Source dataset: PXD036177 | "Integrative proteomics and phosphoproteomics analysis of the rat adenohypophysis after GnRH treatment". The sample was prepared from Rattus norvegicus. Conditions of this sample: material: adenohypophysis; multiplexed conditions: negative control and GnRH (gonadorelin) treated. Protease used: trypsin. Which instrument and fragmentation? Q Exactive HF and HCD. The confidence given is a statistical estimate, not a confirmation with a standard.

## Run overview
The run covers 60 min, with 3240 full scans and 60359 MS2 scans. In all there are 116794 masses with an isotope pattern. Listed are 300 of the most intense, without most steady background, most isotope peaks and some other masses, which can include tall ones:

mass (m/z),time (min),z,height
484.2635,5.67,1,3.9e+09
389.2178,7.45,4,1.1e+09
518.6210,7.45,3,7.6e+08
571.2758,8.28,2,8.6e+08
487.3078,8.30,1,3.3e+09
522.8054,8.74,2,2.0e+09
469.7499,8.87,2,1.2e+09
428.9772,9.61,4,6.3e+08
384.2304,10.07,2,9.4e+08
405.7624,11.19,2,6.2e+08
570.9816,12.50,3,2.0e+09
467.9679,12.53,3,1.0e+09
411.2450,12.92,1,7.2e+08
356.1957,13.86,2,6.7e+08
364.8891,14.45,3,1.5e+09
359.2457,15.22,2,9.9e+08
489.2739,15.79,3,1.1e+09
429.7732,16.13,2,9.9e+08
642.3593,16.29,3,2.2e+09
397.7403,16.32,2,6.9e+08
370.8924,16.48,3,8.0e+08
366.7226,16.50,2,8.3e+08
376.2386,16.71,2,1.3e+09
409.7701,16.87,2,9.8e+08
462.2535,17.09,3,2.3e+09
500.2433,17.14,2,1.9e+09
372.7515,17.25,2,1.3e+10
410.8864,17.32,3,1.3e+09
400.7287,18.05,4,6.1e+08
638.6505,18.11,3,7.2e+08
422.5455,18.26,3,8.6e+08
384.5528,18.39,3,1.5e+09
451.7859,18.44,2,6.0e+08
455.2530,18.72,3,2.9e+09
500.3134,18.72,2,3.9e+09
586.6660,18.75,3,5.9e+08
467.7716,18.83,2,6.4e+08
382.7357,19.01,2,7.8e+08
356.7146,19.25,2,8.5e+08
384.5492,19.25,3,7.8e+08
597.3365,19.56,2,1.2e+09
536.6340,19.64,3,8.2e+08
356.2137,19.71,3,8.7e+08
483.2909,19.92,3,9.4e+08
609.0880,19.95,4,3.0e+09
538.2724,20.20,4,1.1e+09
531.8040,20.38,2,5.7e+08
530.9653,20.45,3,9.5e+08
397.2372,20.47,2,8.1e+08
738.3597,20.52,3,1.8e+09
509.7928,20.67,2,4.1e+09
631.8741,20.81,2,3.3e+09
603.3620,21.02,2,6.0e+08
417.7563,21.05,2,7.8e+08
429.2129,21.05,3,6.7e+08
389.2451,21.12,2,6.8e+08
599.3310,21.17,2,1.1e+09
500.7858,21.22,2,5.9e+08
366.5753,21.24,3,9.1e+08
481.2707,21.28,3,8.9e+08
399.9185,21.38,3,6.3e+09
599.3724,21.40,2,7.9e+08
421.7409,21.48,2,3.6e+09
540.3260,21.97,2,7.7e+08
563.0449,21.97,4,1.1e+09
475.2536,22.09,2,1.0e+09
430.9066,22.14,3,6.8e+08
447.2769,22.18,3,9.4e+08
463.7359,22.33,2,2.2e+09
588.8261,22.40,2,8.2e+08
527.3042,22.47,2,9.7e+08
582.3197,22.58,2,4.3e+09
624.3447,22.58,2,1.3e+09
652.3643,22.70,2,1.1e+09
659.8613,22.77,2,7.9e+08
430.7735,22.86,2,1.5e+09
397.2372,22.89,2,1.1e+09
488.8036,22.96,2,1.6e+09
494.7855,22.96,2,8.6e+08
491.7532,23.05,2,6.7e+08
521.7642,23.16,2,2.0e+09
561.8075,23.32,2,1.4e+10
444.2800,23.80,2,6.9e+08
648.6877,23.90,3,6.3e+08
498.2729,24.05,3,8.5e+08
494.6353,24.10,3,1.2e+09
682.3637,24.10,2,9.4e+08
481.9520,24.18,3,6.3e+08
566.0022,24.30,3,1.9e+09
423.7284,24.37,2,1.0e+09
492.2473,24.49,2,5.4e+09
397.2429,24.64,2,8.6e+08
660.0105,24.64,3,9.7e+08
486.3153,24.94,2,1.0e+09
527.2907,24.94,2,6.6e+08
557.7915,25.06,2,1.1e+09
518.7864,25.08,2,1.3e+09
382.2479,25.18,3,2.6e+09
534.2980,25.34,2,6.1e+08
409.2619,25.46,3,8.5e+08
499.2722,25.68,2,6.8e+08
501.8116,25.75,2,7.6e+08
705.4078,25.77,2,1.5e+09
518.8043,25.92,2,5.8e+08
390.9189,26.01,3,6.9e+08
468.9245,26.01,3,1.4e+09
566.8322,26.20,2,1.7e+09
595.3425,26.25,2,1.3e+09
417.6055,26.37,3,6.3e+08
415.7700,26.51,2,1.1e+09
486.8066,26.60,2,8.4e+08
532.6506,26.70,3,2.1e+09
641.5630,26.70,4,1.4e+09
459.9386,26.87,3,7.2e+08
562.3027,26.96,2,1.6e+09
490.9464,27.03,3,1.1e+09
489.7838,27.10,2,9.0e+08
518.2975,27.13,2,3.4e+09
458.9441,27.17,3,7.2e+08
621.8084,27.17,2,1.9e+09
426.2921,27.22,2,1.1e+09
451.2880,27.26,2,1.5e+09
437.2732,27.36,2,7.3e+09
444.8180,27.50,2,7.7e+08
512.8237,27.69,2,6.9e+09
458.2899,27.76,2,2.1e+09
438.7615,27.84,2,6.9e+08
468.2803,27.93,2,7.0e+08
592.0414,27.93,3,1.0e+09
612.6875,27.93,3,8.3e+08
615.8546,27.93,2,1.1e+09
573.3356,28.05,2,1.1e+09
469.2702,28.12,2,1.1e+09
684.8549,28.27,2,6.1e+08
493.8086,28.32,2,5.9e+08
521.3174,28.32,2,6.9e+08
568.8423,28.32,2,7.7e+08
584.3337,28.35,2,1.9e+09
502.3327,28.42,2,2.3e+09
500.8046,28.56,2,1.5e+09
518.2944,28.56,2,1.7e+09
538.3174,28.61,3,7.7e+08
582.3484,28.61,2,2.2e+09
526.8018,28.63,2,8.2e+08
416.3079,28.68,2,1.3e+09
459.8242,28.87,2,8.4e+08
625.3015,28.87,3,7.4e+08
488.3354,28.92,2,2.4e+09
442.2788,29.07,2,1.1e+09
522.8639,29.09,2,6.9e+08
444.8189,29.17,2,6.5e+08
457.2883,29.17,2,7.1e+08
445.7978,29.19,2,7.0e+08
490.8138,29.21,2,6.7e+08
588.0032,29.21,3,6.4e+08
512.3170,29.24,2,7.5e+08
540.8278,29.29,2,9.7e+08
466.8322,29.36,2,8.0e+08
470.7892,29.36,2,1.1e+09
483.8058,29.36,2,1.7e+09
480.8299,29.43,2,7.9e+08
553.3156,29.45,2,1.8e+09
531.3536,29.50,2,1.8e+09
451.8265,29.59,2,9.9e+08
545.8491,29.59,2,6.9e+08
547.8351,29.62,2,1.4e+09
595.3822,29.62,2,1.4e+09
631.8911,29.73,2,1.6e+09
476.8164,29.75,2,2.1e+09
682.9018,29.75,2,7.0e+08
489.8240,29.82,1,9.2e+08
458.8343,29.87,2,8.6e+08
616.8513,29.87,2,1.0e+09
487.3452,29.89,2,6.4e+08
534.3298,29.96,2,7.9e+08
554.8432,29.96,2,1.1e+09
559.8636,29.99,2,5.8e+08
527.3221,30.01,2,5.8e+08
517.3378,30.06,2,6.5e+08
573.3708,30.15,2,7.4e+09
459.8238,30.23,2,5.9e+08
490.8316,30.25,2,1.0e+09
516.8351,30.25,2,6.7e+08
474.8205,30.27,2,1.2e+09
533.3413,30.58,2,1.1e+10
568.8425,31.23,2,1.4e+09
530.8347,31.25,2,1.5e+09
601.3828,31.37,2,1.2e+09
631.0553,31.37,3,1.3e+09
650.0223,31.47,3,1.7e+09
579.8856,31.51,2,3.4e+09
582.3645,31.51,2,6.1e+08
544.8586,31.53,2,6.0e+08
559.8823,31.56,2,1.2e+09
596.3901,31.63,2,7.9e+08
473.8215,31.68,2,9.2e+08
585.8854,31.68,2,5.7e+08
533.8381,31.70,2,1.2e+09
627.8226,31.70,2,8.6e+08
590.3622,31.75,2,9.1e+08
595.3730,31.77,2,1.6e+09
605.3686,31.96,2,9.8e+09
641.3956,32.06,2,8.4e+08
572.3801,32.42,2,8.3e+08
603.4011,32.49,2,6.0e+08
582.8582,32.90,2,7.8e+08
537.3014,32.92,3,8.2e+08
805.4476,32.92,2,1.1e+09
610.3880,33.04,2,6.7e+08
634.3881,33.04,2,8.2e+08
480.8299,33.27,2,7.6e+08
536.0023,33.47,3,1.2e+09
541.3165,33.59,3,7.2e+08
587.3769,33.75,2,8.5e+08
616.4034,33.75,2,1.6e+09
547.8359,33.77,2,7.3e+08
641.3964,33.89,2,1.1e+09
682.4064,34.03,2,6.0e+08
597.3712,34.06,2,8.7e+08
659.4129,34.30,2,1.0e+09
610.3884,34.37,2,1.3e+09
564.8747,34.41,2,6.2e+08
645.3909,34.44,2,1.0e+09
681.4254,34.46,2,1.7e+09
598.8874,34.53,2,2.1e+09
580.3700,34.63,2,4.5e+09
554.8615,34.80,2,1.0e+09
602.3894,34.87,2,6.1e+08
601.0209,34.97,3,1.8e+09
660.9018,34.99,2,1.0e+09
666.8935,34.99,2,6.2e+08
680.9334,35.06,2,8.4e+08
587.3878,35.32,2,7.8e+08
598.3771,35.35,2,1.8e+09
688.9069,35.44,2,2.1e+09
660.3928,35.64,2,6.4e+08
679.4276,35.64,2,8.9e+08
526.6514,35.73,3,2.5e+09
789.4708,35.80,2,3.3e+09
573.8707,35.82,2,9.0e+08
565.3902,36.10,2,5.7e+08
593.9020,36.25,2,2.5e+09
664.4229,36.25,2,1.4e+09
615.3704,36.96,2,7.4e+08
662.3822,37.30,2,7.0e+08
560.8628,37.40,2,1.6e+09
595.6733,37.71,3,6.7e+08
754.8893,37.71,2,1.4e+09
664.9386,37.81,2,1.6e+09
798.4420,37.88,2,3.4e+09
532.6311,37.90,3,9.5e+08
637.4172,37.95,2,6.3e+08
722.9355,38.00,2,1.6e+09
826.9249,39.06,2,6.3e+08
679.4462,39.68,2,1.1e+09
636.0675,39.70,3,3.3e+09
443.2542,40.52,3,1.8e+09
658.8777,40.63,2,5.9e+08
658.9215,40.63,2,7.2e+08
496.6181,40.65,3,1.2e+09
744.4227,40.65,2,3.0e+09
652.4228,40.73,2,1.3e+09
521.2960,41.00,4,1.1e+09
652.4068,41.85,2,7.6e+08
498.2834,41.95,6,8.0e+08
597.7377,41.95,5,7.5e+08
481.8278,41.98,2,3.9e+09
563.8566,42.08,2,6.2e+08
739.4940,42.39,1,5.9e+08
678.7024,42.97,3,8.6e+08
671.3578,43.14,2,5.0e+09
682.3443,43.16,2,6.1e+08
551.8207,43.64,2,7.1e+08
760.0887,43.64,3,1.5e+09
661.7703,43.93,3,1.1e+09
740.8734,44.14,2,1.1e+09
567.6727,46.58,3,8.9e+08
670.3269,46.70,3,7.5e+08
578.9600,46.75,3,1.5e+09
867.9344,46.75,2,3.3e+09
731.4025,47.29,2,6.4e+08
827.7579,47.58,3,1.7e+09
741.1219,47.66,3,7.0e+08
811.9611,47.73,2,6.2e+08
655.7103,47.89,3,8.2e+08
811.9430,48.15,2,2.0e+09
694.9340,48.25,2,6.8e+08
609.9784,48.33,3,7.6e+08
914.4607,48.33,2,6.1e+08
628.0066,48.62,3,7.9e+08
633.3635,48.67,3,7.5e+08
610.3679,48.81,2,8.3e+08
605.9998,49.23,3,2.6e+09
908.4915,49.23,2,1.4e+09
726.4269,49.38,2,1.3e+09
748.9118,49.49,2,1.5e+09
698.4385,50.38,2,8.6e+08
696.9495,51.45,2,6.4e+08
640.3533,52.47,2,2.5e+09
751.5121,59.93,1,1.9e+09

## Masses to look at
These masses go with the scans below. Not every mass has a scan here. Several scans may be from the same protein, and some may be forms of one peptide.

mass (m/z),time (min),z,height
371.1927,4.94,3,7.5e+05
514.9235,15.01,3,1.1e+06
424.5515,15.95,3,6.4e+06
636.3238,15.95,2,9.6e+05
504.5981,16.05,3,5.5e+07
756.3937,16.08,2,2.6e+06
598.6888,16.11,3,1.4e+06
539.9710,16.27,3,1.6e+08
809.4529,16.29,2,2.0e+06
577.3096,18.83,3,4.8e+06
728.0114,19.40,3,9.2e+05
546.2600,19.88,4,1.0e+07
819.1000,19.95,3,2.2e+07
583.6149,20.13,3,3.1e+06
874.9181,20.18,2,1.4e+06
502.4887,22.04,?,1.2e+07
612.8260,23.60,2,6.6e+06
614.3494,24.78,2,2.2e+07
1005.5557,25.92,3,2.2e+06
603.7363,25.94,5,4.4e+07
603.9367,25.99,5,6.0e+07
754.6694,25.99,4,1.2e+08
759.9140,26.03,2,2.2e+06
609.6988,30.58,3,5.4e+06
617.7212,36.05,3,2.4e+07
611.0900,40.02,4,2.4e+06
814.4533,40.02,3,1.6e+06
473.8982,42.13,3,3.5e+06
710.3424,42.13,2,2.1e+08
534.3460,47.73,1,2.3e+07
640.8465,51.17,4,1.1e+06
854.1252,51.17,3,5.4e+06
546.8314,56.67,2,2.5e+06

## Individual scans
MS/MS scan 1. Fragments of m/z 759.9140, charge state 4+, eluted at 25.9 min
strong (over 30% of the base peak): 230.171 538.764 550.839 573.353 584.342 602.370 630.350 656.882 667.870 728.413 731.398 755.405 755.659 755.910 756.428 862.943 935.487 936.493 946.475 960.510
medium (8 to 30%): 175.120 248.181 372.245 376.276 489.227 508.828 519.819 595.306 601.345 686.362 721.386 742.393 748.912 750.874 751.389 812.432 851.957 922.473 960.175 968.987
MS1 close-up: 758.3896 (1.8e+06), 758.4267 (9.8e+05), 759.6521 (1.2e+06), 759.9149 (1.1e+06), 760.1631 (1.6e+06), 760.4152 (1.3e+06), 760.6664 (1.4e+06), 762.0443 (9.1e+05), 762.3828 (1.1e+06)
Leading candidate: [TMT6plex]-LEEAAK[TMT6plex]PDEQGQDEGK[TMT6plex]PEK[TMT6plex] + a sodium ion in place of a proton (+21.982 Da) (site open)
Confidence: 40%
Not ruled out: none of these 60%
From: Transcription elongation factor A like 3 (Tceal6, M0RBL8), if the peptide is right
What each peak is: {"230.171": "cleaved tag", "376.276": "y1+", "508.828": "y5++", "550.839": "b6++", "573.353": "a3+", "584.342": "y6++", "601.345": "b3+", "602.370": "y3+", "656.882": "b8++", "755.405": "precursor-H2O++++", "755.659": "precursor-NH3++++", "755.910": "precursor-NH3++++ M+1", "812.432": "b16+++", "862.943": "y11++", "935.487": "b13++", "968.987": "y13++"}

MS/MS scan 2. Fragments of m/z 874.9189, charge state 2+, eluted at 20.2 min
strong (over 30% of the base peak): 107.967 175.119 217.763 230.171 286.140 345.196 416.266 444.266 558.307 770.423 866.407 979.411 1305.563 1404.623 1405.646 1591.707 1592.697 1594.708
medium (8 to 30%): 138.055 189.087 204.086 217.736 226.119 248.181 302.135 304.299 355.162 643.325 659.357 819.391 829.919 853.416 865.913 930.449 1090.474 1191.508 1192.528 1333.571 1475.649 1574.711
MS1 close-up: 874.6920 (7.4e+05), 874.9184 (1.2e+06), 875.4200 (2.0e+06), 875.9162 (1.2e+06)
Leading candidate: [TMT6plex]-DVNTC[Carbamidomethyl]C[Carbamidomethyl]PQEAAVR
Confidence: 99%
From: RCR-type E3 ubiquitin transferase (Mycbp2, A0A8I6A2N3)
What each peak is: {"175.119": "y1+", "226.119": "PQ internal", "230.171": "cleaved tag", "345.196": "b1+", "355.162": "PQE internal", "416.266": "y4+", "444.266": "b2+", "558.307": "b3+", "659.357": "b4+", "770.423": "y7+", "819.391": "b5+", "865.913": "precursor-H2O++", "866.407": "precursor-NH3++", "930.449": "y8+", "979.411": "b6+", "1090.474": "y9+", "1191.508": "y10+", "1305.563": "y11+", "1333.571": "b9+", "1404.623": "b10+", "1475.649": "b11+", "1574.711": "b12+"}

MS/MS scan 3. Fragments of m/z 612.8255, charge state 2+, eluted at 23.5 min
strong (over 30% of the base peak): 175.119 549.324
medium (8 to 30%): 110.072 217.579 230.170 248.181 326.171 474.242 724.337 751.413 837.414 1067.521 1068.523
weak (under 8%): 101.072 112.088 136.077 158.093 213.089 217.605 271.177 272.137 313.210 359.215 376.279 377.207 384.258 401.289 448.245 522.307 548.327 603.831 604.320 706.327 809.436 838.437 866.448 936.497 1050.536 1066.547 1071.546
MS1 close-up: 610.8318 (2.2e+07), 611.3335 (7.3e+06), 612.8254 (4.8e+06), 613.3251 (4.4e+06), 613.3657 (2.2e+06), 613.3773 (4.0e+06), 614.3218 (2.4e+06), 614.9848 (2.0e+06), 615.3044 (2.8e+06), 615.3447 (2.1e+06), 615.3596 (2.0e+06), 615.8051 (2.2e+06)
Leading candidate: [TMT6plex]-EDYSIVNR
Confidence: 99%
From: RCR-type E3 ubiquitin transferase (Mycbp2, A0A8I6A2N3)
What each peak is: {"112.088": "immonium R-NH3", "136.077": "immonium Y", "158.093": "y1-NH3+", "175.119": "y1+", "230.170": "cleaved tag", "272.137": "y2-NH3+", "359.215": "b1+", "474.242": "b2+", "603.831": "precursor-H2O++", "604.320": "precursor-NH3++", "706.327": "b4-H2O+", "724.337": "b4+", "751.413": "y6+", "837.414": "b5+", "866.448": "y7+", "936.497": "b6+", "1050.536": "b7+"}

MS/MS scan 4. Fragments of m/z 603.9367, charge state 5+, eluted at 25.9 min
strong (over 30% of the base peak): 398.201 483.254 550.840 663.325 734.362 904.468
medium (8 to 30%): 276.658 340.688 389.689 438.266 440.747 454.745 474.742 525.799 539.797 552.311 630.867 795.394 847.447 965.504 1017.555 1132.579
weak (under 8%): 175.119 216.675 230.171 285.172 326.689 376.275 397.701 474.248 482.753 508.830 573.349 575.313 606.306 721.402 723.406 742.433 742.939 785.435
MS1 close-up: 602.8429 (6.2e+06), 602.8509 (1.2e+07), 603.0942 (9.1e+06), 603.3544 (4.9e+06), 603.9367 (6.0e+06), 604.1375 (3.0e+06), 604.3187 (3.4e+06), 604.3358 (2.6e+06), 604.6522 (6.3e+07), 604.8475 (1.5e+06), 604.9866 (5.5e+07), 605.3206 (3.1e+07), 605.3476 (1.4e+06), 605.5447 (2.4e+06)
Leading candidate: [TMT6plex]-LEEAAK[TMT6plex]PDEQGQDEGK[TMT6plex]PEK[TMT6plex] at M+1
Confidence: 90%
From: Transcription elongation factor A like 3 (Tceal6, M0RBL8)
What each peak is: {"230.171": "cleaved tag", "376.275": "y1+", "508.830": "y5++", "550.840": "b6++", "573.349": "y6++", "630.867": "y7++", "721.402": "b9++", "723.406": "y9++", "785.435": "b10++"}

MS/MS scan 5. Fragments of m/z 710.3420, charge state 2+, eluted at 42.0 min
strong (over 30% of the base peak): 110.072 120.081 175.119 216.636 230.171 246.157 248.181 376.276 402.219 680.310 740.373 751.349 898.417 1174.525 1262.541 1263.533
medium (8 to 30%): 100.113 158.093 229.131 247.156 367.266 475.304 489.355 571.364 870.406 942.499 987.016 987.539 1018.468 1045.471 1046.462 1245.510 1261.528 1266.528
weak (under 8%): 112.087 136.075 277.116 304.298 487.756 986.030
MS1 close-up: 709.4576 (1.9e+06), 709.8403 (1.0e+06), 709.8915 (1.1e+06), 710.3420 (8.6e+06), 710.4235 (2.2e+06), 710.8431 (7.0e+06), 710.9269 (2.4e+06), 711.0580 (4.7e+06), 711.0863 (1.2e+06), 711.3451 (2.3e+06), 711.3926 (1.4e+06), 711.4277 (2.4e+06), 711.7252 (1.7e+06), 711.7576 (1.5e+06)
Leading candidate: [TMT6plex]-GDYDAFFEAR
Confidence: 99%
From: SH3 domain-binding glutamic acid-rich-like protein 1 (Sh3bgrl, A0A8I6GHH3)
What each peak is: {"112.087": "immonium R-NH3", "120.081": "immonium F", "136.075": "immonium Y", "158.093": "y1-NH3+", "175.119": "y1+", "229.131": "y2-NH3+", "230.171": "cleaved tag", "246.157": "y2+", "402.219": "b2+", "680.310": "b4+", "740.373": "y6+", "751.349": "b5+", "898.417": "b6+", "1018.468": "y8+", "1174.525": "b8+"}

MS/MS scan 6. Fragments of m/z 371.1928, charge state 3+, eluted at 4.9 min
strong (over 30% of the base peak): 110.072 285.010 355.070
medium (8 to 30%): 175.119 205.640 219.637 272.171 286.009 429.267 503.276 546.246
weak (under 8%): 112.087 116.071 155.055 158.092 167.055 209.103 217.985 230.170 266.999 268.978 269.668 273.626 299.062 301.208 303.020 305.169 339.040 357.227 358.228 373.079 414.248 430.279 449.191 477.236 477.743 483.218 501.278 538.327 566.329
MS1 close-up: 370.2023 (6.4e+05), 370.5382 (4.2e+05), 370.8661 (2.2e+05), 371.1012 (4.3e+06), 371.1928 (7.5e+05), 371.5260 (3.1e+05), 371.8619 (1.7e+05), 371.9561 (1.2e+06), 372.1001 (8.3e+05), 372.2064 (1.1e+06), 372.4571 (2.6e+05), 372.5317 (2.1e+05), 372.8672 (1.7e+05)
Leading candidate: [TMT6plex]-QAHPGC[Carbamidomethyl]GR
Confidence: 99%
From: RCR-type E3 ubiquitin transferase (Mycbp2, A0A8I6A2N3)
What each peak is: {"110.072": "immonium H", "112.087": "immonium R-NH3", "158.092": "y1-NH3+", "175.119": "y1+", "230.170": "cleaved tag", "273.626": "y5++", "358.228": "b1+", "429.267": "b2+", "449.191": "y4+", "538.327": "a3+", "546.246": "y5+", "566.329": "b3+"}

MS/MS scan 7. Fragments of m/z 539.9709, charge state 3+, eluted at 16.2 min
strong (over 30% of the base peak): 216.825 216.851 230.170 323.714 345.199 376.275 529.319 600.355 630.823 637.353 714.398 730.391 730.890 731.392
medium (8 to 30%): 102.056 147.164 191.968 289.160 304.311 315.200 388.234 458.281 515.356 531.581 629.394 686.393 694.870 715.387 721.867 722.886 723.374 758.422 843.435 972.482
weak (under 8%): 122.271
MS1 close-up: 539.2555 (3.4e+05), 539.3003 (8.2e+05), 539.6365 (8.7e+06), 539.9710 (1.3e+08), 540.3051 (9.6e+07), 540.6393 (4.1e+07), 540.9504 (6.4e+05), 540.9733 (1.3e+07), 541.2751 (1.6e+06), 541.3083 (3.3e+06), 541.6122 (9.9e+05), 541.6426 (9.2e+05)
Leading candidate: [TMT6plex]-DIAANEENRK[TMT6plex]
Confidence: 99%
From: SH3 domain-binding glutamic acid-rich-like protein 1 (Sh3bgrl, A0A8I6GHH3)
What each peak is: {"102.056": "immonium E", "230.170": "cleaved tag", "315.200": "y3-NH3++", "323.714": "y3++", "345.199": "b1+", "376.275": "y1+", "388.234": "y4++", "458.281": "b2+", "515.356": "y2-NH3+", "529.319": "b3+", "600.355": "b4+", "629.394": "y3-NH3+", "637.353": "y9++", "714.398": "b5+", "843.435": "b6+", "972.482": "b7+"}

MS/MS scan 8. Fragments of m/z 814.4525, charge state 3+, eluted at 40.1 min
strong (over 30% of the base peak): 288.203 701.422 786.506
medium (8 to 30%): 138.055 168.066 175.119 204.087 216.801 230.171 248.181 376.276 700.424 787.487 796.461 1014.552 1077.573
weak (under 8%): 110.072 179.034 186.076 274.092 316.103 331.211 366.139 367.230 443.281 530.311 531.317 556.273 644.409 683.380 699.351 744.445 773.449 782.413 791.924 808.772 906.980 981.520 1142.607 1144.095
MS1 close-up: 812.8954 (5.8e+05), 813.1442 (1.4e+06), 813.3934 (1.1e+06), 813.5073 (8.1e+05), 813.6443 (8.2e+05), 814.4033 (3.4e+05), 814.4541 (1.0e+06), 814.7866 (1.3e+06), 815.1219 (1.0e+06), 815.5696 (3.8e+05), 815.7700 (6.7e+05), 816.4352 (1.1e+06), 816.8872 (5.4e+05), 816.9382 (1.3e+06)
Leading candidate: [TMT6plex]-HLAETAEEK[TMT6plex]DTELLDLR
Confidence: 90%
From: Neuron navigator 1 (Nav1, D4A5I4)
What each peak is: {"110.072": "immonium H", "175.119": "y1+", "230.171": "cleaved tag", "288.203": "y2+", "367.230": "b1+", "791.924": "b10++", "808.772": "precursor-NH3+++", "906.980": "b12++", "981.520": "b7+", "1077.573": "b15++"}

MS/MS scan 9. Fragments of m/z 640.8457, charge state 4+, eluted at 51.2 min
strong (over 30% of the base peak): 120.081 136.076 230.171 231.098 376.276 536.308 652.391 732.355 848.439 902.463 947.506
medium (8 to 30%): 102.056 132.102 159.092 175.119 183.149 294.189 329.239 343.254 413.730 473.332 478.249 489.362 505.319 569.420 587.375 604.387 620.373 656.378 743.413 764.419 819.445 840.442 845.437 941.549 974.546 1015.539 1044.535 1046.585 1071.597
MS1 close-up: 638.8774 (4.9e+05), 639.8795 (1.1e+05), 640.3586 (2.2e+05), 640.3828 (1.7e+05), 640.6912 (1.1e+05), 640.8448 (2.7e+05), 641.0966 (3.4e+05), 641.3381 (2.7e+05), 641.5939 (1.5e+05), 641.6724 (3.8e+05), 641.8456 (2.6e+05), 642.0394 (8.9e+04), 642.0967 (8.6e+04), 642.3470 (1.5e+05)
Leading candidate: [TMT6plex]-NLC[Carbamidomethyl]DLGIVDPYPPLC[Carbamidomethyl]DIK[TMT6plex]
Confidence: 99%
From: Methionine aminopeptidase 2 (Metap2, P38062)
What each peak is: {"136.076": "immonium Y", "230.171": "cleaved tag", "294.189": "y3-NH3++", "376.276": "y1+", "489.362": "y2+", "536.308": "y7++", "604.387": "y3+", "732.355": "b4+", "764.419": "y4+", "845.437": "b5+", "902.463": "b6+", "974.546": "y6+", "1015.539": "b7+", "1071.597": "y7+"}

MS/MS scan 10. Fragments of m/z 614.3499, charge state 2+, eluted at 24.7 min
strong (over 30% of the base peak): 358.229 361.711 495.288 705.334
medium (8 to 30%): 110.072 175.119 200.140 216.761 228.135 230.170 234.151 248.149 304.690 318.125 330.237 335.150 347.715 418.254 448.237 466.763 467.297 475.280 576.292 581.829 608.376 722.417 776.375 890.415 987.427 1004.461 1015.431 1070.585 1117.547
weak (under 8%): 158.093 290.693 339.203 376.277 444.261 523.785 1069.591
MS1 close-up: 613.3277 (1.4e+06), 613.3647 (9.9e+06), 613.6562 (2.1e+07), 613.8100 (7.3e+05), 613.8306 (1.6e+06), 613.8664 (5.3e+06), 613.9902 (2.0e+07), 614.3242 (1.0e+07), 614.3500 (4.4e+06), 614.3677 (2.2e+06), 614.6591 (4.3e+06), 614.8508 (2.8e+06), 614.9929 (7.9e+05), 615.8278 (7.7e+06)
Leading candidate: [TMT6plex]-DAQEALVPR
Confidence: 60%
Not ruled out: none of these 40%
From: Transcription elongation factor A like 3 (Tceal6, M0RBL8), if the peptide is right
What each peak is: {"158.093": "y1-NH3+", "175.119": "y1+", "230.170": "cleaved tag", "234.151": "y4-NH3++", "467.297": "y4-NH3+"}
Probably mixed in: [TMT6plex]-QHLNLNNAEQLC[Carbamidomethyl]R (3+), giving y2+ 335.150, y3+ 448.237, b2+ 495.288, y4+ 576.292, b3+ 608.376, y5+ 705.334, b4+ 722.417, y6+ 776.375, y7+ 890.415, y8+ 1004.461, y9+ 1117.547

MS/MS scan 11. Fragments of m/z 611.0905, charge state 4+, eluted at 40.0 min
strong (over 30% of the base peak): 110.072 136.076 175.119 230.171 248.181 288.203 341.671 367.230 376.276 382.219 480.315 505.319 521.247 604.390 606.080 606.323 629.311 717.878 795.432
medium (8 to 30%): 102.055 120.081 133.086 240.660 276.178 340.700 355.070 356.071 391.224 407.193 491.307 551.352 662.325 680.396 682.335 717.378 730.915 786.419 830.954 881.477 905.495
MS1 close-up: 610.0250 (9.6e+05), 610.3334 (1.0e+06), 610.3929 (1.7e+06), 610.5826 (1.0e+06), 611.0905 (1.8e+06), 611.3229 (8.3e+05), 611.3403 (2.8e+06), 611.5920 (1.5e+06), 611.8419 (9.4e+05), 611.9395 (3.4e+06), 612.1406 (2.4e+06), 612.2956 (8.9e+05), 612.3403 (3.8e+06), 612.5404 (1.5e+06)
The same neutral mass as scan 8, in a different charge state and at about the same time. Recurring here: that scan's b1+, y1+ and y2+.
Leading candidate: [TMT6plex]-HLAETAEEK[TMT6plex]DTELLDLR
Confidence: 99%
From: Neuron navigator 1 (Nav1, D4A5I4)
What each peak is: {"102.055": "immonium E", "110.072": "immonium H", "175.119": "y1+", "230.171": "cleaved tag", "240.660": "b2++", "276.178": "b3++", "288.203": "y2+", "340.700": "b4++", "367.230": "b1+", "382.219": "b5-H2O++", "391.224": "b5++", "480.315": "b2+", "551.352": "b3+", "680.396": "b4+", "730.915": "y10++", "786.419": "y11-H2O++", "795.432": "y11++", "830.954": "y12++", "881.477": "y13++"}

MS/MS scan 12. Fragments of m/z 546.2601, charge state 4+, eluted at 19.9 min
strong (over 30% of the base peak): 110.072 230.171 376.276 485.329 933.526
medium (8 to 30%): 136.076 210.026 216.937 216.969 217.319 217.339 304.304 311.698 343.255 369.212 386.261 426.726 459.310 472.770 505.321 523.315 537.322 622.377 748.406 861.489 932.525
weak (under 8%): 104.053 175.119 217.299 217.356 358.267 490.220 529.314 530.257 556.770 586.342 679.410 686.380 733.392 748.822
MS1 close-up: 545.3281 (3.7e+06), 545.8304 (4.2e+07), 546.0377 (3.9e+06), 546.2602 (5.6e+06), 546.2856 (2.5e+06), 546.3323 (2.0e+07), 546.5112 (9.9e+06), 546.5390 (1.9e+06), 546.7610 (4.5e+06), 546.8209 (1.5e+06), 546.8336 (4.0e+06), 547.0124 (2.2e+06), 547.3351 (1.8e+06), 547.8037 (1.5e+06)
Leading candidate: [TMT6plex]-GVVHDDMEC[Carbamidomethyl]SHYM[Oxidation]K[TMT6plex]
Confidence: 99%
From: Methionine aminopeptidase 2 (Metap2, P38062)
What each peak is: {"104.053": "immonium M", "110.072": "immonium H", "136.076": "immonium Y", "230.171": "cleaved tag", "311.698": "b4++", "358.267": "a2+", "369.212": "b5++", "376.276": "y1+", "386.261": "b2+", "426.726": "b6++", "485.329": "b3+", "523.315": "y2+", "530.257": "precursor-CH4SO++++", "556.770": "b8++", "622.377": "y3-CH4SO+", "686.380": "y3+", "748.822": "b11++"}

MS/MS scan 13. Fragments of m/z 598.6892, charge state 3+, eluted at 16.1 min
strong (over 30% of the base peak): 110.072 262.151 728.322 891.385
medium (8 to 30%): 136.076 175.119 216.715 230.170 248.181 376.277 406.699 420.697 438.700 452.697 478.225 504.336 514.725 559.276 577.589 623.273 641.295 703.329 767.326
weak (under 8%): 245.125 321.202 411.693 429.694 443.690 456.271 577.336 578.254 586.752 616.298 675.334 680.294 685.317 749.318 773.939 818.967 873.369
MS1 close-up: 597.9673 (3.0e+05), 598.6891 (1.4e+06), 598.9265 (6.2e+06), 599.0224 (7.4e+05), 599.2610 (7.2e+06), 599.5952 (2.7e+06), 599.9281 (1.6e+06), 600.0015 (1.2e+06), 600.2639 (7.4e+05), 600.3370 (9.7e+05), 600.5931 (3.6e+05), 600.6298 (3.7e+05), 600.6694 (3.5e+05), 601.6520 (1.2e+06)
Leading candidate: [TMT6plex]-HSIGPYRIHAGK[TMT6plex]
Confidence: 30%
Not ruled out: none of these 70%
From: Methionine aminopeptidase 2 (Metap2, P38062), if the peptide is right
What each peak is: {"110.072": "immonium H", "136.076": "immonium Y", "230.170": "cleaved tag", "321.202": "y4++", "376.277": "y1+", "504.336": "y3+", "577.336": "b8++"}

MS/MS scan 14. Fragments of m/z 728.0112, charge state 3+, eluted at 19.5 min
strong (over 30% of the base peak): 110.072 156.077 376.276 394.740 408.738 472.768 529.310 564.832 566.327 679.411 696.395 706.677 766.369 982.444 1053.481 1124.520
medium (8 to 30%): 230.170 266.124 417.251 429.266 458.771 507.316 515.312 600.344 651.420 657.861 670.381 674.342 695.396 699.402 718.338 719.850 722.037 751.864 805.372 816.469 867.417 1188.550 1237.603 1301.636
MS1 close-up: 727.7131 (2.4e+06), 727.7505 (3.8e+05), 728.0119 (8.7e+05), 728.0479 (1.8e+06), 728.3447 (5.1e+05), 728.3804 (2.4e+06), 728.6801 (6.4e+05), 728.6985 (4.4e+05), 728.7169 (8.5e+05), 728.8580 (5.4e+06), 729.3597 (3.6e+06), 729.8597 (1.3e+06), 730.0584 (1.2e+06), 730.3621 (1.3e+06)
Leading candidate: [TMT6plex]-GVVHDDM[Oxidation]EC[Carbamidomethyl]SHYMK[TMT6plex]
Confidence: 60%
Not ruled out: none of these 40%
From: Methionine aminopeptidase 2 (Metap2, P38062), if the peptide is right
What each peak is: {"110.072": "immonium H", "230.170": "cleaved tag", "376.276": "y1+", "507.316": "y2+", "670.381": "y3+", "706.677": "precursor-CH4SO+++"}

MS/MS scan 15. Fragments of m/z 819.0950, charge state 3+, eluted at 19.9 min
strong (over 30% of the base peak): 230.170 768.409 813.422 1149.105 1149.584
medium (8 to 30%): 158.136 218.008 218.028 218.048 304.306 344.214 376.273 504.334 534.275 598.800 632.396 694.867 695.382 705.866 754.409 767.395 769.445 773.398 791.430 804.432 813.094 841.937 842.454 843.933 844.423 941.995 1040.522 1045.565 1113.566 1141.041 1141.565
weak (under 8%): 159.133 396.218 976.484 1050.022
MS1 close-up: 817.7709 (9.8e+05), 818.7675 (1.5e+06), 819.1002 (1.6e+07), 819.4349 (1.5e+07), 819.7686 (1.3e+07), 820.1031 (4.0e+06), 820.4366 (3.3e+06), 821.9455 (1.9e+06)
Leading candidate: no confident match

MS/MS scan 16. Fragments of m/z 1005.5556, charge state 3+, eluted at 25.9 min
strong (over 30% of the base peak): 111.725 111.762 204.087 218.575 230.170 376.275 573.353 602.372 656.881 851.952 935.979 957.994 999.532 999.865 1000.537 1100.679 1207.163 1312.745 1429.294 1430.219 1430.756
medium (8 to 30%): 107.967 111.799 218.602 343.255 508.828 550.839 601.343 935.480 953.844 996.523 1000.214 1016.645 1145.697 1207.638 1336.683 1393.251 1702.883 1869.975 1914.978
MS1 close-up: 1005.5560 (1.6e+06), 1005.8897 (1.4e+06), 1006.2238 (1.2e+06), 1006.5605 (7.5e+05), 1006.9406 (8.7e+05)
Leading candidate: [TMT6plex]-LEEAAK[TMT6plex]PDEQGQDEGK[TMT6plex]PEK[TMT6plex]
Confidence: 90%
From: Transcription elongation factor A like 3 (Tceal6, M0RBL8)
What each peak is: {"230.170": "cleaved tag", "343.255": "b1+", "376.275": "y1+", "508.828": "y5++", "550.839": "b6++", "573.353": "y6++", "601.343": "b3+", "602.372": "y3+", "656.881": "b8++", "851.952": "y11++", "935.480": "b13++", "935.979": "b13++ M+1", "957.994": "y13++", "999.532": "precursor-H2O+++", "999.865": "precursor-NH3+++", "1016.645": "y5+", "1100.679": "b6+", "1145.697": "y6+", "1207.163": "b16++", "1207.638": "y16++", "1312.745": "b8+", "1336.683": "y18++", "1702.883": "y11+", "1869.975": "b13+", "1914.978": "y13+"}

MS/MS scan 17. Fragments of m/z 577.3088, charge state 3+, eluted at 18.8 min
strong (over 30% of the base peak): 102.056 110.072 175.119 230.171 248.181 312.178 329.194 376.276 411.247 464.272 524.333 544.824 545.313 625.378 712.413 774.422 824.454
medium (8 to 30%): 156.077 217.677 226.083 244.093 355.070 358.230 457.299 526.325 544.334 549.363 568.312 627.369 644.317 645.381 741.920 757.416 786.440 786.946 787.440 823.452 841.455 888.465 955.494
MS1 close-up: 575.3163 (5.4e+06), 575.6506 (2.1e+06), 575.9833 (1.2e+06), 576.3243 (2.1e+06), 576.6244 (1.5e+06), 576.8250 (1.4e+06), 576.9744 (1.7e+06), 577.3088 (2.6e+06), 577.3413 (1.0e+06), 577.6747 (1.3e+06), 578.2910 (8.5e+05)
Leading candidate: [TMT6plex]-QVSTENESTLVHR at M+1
Confidence: 99%
From: RCR-type E3 ubiquitin transferase (Mycbp2, A0A8I6A2N3)
What each peak is: {"102.056": "immonium E", "110.072": "immonium H", "175.119": "y1+", "226.083": "EN-H2O internal", "230.171": "cleaved tag", "244.093": "EN internal", "312.178": "y2+", "358.230": "b1+", "411.247": "y3+", "457.299": "b2+", "524.333": "y4+", "526.325": "b3-H2O+", "544.334": "b3+", "625.378": "y5+", "627.369": "b4-H2O+", "645.381": "b4+", "712.413": "y6+", "774.422": "b5+", "823.452": "y7-H2O+", "824.454": "y7-H2O+ M+1", "841.455": "y7+", "888.465": "b6+", "955.494": "y8+"}

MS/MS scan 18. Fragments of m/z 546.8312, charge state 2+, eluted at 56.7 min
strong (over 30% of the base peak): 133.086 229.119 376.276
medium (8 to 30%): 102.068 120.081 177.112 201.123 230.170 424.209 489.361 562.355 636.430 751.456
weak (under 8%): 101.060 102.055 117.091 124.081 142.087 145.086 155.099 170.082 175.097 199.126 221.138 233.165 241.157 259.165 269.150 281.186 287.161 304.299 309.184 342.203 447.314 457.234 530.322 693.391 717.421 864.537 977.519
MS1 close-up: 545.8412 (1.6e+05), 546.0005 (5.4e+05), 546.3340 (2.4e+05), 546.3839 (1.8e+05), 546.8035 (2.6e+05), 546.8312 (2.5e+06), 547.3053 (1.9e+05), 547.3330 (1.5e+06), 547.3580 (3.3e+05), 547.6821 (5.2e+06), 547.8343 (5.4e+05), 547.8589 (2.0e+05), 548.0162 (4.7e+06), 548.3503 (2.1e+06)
Leading candidate: no peptide assigned

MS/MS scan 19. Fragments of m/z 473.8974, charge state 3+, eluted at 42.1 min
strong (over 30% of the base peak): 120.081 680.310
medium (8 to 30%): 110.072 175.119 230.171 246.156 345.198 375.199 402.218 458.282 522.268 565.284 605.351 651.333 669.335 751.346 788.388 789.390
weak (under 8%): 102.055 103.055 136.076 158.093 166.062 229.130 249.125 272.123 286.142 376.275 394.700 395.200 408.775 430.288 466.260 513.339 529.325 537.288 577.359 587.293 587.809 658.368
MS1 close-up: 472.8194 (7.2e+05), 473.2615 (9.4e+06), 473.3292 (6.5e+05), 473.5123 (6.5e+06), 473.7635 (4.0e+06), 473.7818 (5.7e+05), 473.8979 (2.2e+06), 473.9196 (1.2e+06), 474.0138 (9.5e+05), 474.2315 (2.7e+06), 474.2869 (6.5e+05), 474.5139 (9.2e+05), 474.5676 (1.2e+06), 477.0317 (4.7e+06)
The same neutral mass as scan 5, at another charge and at about the same time. Recurring here: that scan's b2+, b4+, b5+, y1+ and y2+.
Leading candidate: [TMT6plex]-GDYDAFFEAR
Confidence: 99%
From: SH3 domain-binding glutamic acid-rich-like protein 1 (Sh3bgrl, A0A8I6GHH3)
What each peak is: {"102.055": "immonium E", "120.081": "immonium F", "136.076": "immonium Y", "158.093": "y1-NH3+", "175.119": "y1+", "229.130": "y2-NH3+", "230.171": "cleaved tag", "246.156": "y2+", "375.199": "y3+", "402.218": "b2+", "522.268": "y4+", "537.288": "a3+", "565.284": "b3+", "669.335": "y5+", "680.310": "b4+", "751.346": "b5+"}

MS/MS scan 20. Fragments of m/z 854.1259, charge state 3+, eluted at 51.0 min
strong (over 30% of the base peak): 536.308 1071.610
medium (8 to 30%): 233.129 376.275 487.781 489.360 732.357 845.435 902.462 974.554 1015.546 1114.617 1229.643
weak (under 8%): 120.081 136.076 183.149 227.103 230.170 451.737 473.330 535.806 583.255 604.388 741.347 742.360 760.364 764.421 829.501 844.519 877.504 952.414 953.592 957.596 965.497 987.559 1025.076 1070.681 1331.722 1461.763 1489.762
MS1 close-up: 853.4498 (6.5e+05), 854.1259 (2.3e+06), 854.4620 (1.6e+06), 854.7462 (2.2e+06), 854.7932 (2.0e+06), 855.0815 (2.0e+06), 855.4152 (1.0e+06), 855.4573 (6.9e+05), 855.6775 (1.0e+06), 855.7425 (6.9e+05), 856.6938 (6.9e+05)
The same neutral mass as scan 9, at another charge and at about the same time. The peaks in common include scan 9's b7+, y1+, y2+, y3+, y4+, y6+, y7+ and y7++.
Leading candidate: [TMT6plex]-NLC[Carbamidomethyl]DLGIVDPYPPLC[Carbamidomethyl]DIK[TMT6plex]
Confidence: 99%
From: Methionine aminopeptidase 2 (Metap2, P38062)
What each peak is: {"136.076": "immonium Y", "230.170": "cleaved tag", "376.275": "y1+", "487.781": "y6++", "489.360": "y2+", "536.308": "y7++", "583.255": "PPLC[Carbamidomethyl]D internal", "604.388": "y3+", "732.357": "b4+", "764.421": "y4+", "845.435": "b5+", "877.504": "y5+", "902.462": "b6+", "974.554": "y6+", "1015.546": "b7+", "1071.610": "y7+", "1114.617": "b8+", "1229.643": "b9+", "1331.722": "y9+", "1461.763": "a11+", "1489.762": "b11+"}

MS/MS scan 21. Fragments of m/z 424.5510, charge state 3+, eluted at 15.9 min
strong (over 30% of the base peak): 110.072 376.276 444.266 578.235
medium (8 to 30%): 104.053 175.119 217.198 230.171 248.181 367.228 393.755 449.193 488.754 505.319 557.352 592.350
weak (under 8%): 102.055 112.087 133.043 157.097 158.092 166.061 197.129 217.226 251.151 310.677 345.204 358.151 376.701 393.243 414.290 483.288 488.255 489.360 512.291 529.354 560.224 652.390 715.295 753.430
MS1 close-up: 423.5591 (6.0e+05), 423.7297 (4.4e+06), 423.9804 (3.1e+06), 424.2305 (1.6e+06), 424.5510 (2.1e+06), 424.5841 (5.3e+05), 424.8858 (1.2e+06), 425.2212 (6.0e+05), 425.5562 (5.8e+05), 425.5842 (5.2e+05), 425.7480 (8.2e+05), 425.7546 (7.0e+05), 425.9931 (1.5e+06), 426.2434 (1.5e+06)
Leading candidate: [TMT6plex]-VDLHEGC[Carbamidomethyl]GR
Confidence: 99%
From: RCR-type E3 ubiquitin transferase (Mycbp2, A0A8I6A2N3)
What each peak is: {"102.055": "immonium E", "110.072": "immonium H", "112.087": "immonium R-NH3", "133.043": "immonium C(cam)", "158.092": "y1-NH3+", "175.119": "y1+", "230.171": "cleaved tag", "251.151": "LH internal", "358.151": "y6++", "444.266": "b2+", "449.193": "y4+", "529.354": "a3+", "557.352": "b3+", "560.224": "y5-H2O+", "578.235": "y5+", "715.295": "y6+"}

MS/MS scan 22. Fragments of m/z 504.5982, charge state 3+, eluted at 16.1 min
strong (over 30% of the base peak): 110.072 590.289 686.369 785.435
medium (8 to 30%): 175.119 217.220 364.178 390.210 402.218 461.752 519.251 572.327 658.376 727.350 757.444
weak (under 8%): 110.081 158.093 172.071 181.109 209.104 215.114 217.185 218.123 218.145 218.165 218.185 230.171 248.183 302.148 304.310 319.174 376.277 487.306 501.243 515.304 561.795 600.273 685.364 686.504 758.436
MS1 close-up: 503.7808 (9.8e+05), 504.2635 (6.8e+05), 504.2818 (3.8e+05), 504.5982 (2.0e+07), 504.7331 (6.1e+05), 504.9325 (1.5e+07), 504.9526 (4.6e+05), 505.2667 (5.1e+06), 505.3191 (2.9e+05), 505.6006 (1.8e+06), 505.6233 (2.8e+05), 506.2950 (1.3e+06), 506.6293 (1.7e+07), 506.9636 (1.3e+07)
Leading candidate: [TMT6plex]-GDLGNVHAEASGR
Confidence: 99%
From: Copper chaperone for superoxide dismutase (Ccs, Q9JK72)
What each peak is: {"110.072": "immonium H", "158.093": "y1-NH3+", "172.071": "GN internal", "175.119": "y1+", "181.109": "HA-CO internal", "209.104": "HA internal", "215.114": "y2-NH3+", "230.171": "cleaved tag", "302.148": "y3-NH3+", "319.174": "y3+", "364.178": "y7++", "390.210": "y4+", "402.218": "b2+", "461.752": "b7++", "487.306": "a3+", "501.243": "y5-H2O+", "515.304": "b3+", "519.251": "y5+", "561.795": "b9++", "572.327": "b4+", "590.289": "y6+", "658.376": "a5+", "686.369": "b5+", "727.350": "y7+", "757.444": "a6+", "785.435": "b6+"}

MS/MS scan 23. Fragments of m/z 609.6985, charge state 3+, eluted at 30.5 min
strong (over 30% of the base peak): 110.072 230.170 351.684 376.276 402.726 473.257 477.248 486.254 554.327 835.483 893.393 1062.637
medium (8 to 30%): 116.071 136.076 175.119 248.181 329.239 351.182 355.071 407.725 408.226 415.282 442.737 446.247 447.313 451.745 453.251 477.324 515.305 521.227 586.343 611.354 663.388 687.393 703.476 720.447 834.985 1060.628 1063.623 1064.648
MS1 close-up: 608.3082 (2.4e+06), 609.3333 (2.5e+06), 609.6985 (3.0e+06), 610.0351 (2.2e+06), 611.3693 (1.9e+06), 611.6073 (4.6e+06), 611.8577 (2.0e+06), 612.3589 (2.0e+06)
Leading candidate: [TMT6plex]-K[TMT6plex]LEYDSGSLK[TMT6plex]
Confidence: 90%
From: Neuron navigator 1 (Nav1, D4A5I4)
What each peak is: {"136.076": "immonium Y", "230.170": "cleaved tag", "376.276": "y1+", "415.282": "b3++", "554.327": "b5++", "720.447": "y5+"}

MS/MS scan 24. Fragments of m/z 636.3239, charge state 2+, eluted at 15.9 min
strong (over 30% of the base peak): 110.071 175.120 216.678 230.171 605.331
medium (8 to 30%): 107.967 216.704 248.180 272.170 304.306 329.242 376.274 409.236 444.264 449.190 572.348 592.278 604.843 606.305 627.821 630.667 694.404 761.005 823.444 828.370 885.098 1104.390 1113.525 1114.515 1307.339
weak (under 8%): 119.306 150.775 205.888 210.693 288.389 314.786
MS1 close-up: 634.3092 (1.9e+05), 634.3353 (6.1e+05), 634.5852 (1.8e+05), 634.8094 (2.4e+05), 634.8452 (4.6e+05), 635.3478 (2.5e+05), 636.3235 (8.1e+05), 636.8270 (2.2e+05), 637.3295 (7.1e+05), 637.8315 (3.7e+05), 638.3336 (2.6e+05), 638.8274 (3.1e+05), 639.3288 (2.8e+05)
The same neutral mass as scan 21, in a different charge state and at about the same time. The peaks in common include that scan's b2+, y1+ and y4+.
Leading candidate: [TMT6plex]-VDLHEGC[Carbamidomethyl]GR
Confidence: 98%
From: RCR-type E3 ubiquitin transferase (Mycbp2, A0A8I6A2N3)
What each peak is: {"110.071": "immonium H", "175.120": "y1+", "230.171": "cleaved tag", "329.242": "b1+", "444.264": "b2+", "449.190": "y4+", "627.821": "precursor-NH3++", "694.404": "b4+", "823.444": "b5+", "828.370": "y7+"}

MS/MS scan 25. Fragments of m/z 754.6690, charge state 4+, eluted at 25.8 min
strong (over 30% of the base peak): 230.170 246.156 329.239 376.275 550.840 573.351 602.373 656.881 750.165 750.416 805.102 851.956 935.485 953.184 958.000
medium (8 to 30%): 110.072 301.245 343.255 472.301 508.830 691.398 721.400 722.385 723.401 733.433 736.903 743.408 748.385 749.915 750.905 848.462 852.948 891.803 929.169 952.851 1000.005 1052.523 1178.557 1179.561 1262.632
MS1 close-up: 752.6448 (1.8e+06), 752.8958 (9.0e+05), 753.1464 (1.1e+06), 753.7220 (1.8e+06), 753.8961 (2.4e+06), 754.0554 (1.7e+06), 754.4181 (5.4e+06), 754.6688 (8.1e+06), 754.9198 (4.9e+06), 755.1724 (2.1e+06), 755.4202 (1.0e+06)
Leading candidate: [TMT6plex]-LEEAAK[TMT6plex]PDEQGQDEGK[TMT6plex]PEK[TMT6plex] at M+1
Confidence: 99%
From: Transcription elongation factor A like 3 (Tceal6, M0RBL8)
What each peak is: {"230.170": "cleaved tag", "343.255": "b1+", "376.275": "y1+", "472.301": "b2+", "508.830": "y5++", "550.840": "b6++", "573.351": "y6++", "602.373": "y3+", "656.881": "b8++", "721.400": "b9++", "723.401": "y9++", "743.408": "b5+", "749.915": "precursor-H2O++++", "750.165": "precursor-NH3++++", "750.416": "precursor-NH3++++ M+1", "805.102": "b16+++", "848.462": "y17+++", "851.956": "y11++", "935.485": "b13++", "958.000": "y13++", "1000.005": "b14++"}

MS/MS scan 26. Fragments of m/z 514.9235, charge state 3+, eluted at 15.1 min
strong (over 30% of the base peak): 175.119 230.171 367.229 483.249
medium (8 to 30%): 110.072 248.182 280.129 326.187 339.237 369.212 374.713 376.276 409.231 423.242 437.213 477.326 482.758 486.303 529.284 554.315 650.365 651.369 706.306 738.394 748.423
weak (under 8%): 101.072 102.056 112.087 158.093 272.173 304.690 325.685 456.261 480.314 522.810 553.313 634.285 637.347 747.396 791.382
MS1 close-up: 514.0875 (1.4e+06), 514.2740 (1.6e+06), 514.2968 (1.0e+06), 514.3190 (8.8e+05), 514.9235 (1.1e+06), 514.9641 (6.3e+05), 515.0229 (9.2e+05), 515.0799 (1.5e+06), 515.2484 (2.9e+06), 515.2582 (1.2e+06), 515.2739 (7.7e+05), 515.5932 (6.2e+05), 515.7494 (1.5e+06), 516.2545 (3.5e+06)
Leading candidate: [TMT6plex]-DC[Carbamidomethyl]SNVTIDHPR
Confidence: 99%
From: Cyclin-dependent kinase-like 2 (Cdkl2, Q5XIT0)
What each peak is: {"110.072": "immonium H", "112.087": "immonium R-NH3", "158.093": "y1-NH3+", "175.119": "y1+", "230.171": "cleaved tag", "272.173": "y2+", "409.231": "y3+", "637.347": "y5+", "706.306": "b4+", "738.394": "y6+"}

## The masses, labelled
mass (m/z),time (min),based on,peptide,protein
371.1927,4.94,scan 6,[TMT6plex]-QAHPGC[Carbamidomethyl]GR,Mycbp2
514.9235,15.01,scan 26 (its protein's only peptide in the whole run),[TMT6plex]-DC[Carbamidomethyl]SNVTIDHPR,Cdkl2 (rests on one peptide)
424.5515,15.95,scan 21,[TMT6plex]-VDLHEGC[Carbamidomethyl]GR,Mycbp2
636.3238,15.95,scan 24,[TMT6plex]-VDLHEGC[Carbamidomethyl]GR,Mycbp2
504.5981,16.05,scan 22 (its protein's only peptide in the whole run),[TMT6plex]-GDLGNVHAEASGR,Ccs (rests on one peptide)
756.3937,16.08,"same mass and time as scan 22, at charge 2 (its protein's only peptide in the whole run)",[TMT6plex]-GDLGNVHAEASGR,Ccs (rests on one peptide)
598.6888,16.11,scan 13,[TMT6plex]-HSIGPYRIHAGK[TMT6plex] (only a guess),"Metap2, if the peptide is right"
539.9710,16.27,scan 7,[TMT6plex]-DIAANEENRK[TMT6plex],Sh3bgrl
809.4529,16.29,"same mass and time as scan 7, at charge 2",[TMT6plex]-DIAANEENRK[TMT6plex],Sh3bgrl
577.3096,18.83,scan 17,[TMT6plex]-QVSTENESTLVHR at M+1,Mycbp2
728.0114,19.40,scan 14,[TMT6plex]-GVVHDDM[Oxidation]EC[Carbamidomethyl]SHYMK[TMT6plex] (uncertain),"Metap2, if the peptide is right"
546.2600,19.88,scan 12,[TMT6plex]-GVVHDDMEC[Carbamidomethyl]SHYM[Oxidation]K[TMT6plex],Metap2
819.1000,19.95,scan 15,unassigned,-
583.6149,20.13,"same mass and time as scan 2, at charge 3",[TMT6plex]-DVNTC[Carbamidomethyl]C[Carbamidomethyl]PQEAAVR,Mycbp2
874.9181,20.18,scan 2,[TMT6plex]-DVNTC[Carbamidomethyl]C[Carbamidomethyl]PQEAAVR,Mycbp2
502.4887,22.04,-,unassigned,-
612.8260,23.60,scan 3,[TMT6plex]-EDYSIVNR,Mycbp2
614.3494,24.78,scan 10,[TMT6plex]-DAQEALVPR (uncertain),"Tceal6, if the peptide is right"
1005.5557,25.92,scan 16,[TMT6plex]-LEEAAK[TMT6plex]PDEQGQDEGK[TMT6plex]PEK[TMT6plex],Tceal6
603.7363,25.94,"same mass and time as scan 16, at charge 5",[TMT6plex]-LEEAAK[TMT6plex]PDEQGQDEGK[TMT6plex]PEK[TMT6plex],Tceal6
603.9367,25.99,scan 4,[TMT6plex]-LEEAAK[TMT6plex]PDEQGQDEGK[TMT6plex]PEK[TMT6plex] at M+1,Tceal6
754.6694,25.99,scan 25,[TMT6plex]-LEEAAK[TMT6plex]PDEQGQDEGK[TMT6plex]PEK[TMT6plex] at M+1,Tceal6
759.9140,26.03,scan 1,"[TMT6plex]-LEEAAK[TMT6plex]PDEQGQDEGK[TMT6plex]PEK[TMT6plex], carrying a sodium ion in place of a proton (+21.982 Da) at an undetermined site (only a guess)","Tceal6, if the peptide is right"
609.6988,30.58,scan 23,[TMT6plex]-K[TMT6plex]LEYDSGSLK[TMT6plex],Nav1
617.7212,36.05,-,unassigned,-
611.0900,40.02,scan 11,[TMT6plex]-HLAETAEEK[TMT6plex]DTELLDLR,Nav1
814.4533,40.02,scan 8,[TMT6plex]-HLAETAEEK[TMT6plex]DTELLDLR,Nav1
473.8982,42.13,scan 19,[TMT6plex]-GDYDAFFEAR,Sh3bgrl
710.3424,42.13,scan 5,[TMT6plex]-GDYDAFFEAR,Sh3bgrl
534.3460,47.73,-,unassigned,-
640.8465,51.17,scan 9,[TMT6plex]-NLC[Carbamidomethyl]DLGIVDPYPPLC[Carbamidomethyl]DIK[TMT6plex],Metap2
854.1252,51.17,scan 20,[TMT6plex]-NLC[Carbamidomethyl]DLGIVDPYPPLC[Carbamidomethyl]DIK[TMT6plex],Metap2
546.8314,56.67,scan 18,unassigned,-

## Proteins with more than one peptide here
- Scans 2, 3, 6, 17, 21 and 24: 5 peptides of RCR-type E3 ubiquitin transferase (Mycbp2, A0A8I6A2N3). These scans cover residues 1345-1352, 1735-1747, 2704-2716, 3449-3456 and 4499-4507 of its 4865 residues.
- Scans 5, 7 and 19: 2 peptides of SH3 domain-binding glutamic acid-rich-like protein 1 (Sh3bgrl, A0A8I6GHH3). These scans cover residues 164-173 and 203-212 of its 240 residues.
- Scans 8, 11 and 23: 2 peptides of Neuron navigator 1 (Nav1, D4A5I4). These scans cover residues 763-772 and 1402-1418 of its 2152 residues.
- Scans 9, 12 and 20: 2 peptides of Methionine aminopeptidase 2 (Metap2, P38062). These scans cover residues 372-385 and 434-451 of its 478 residues. Scans 13 and 14 may belong here too.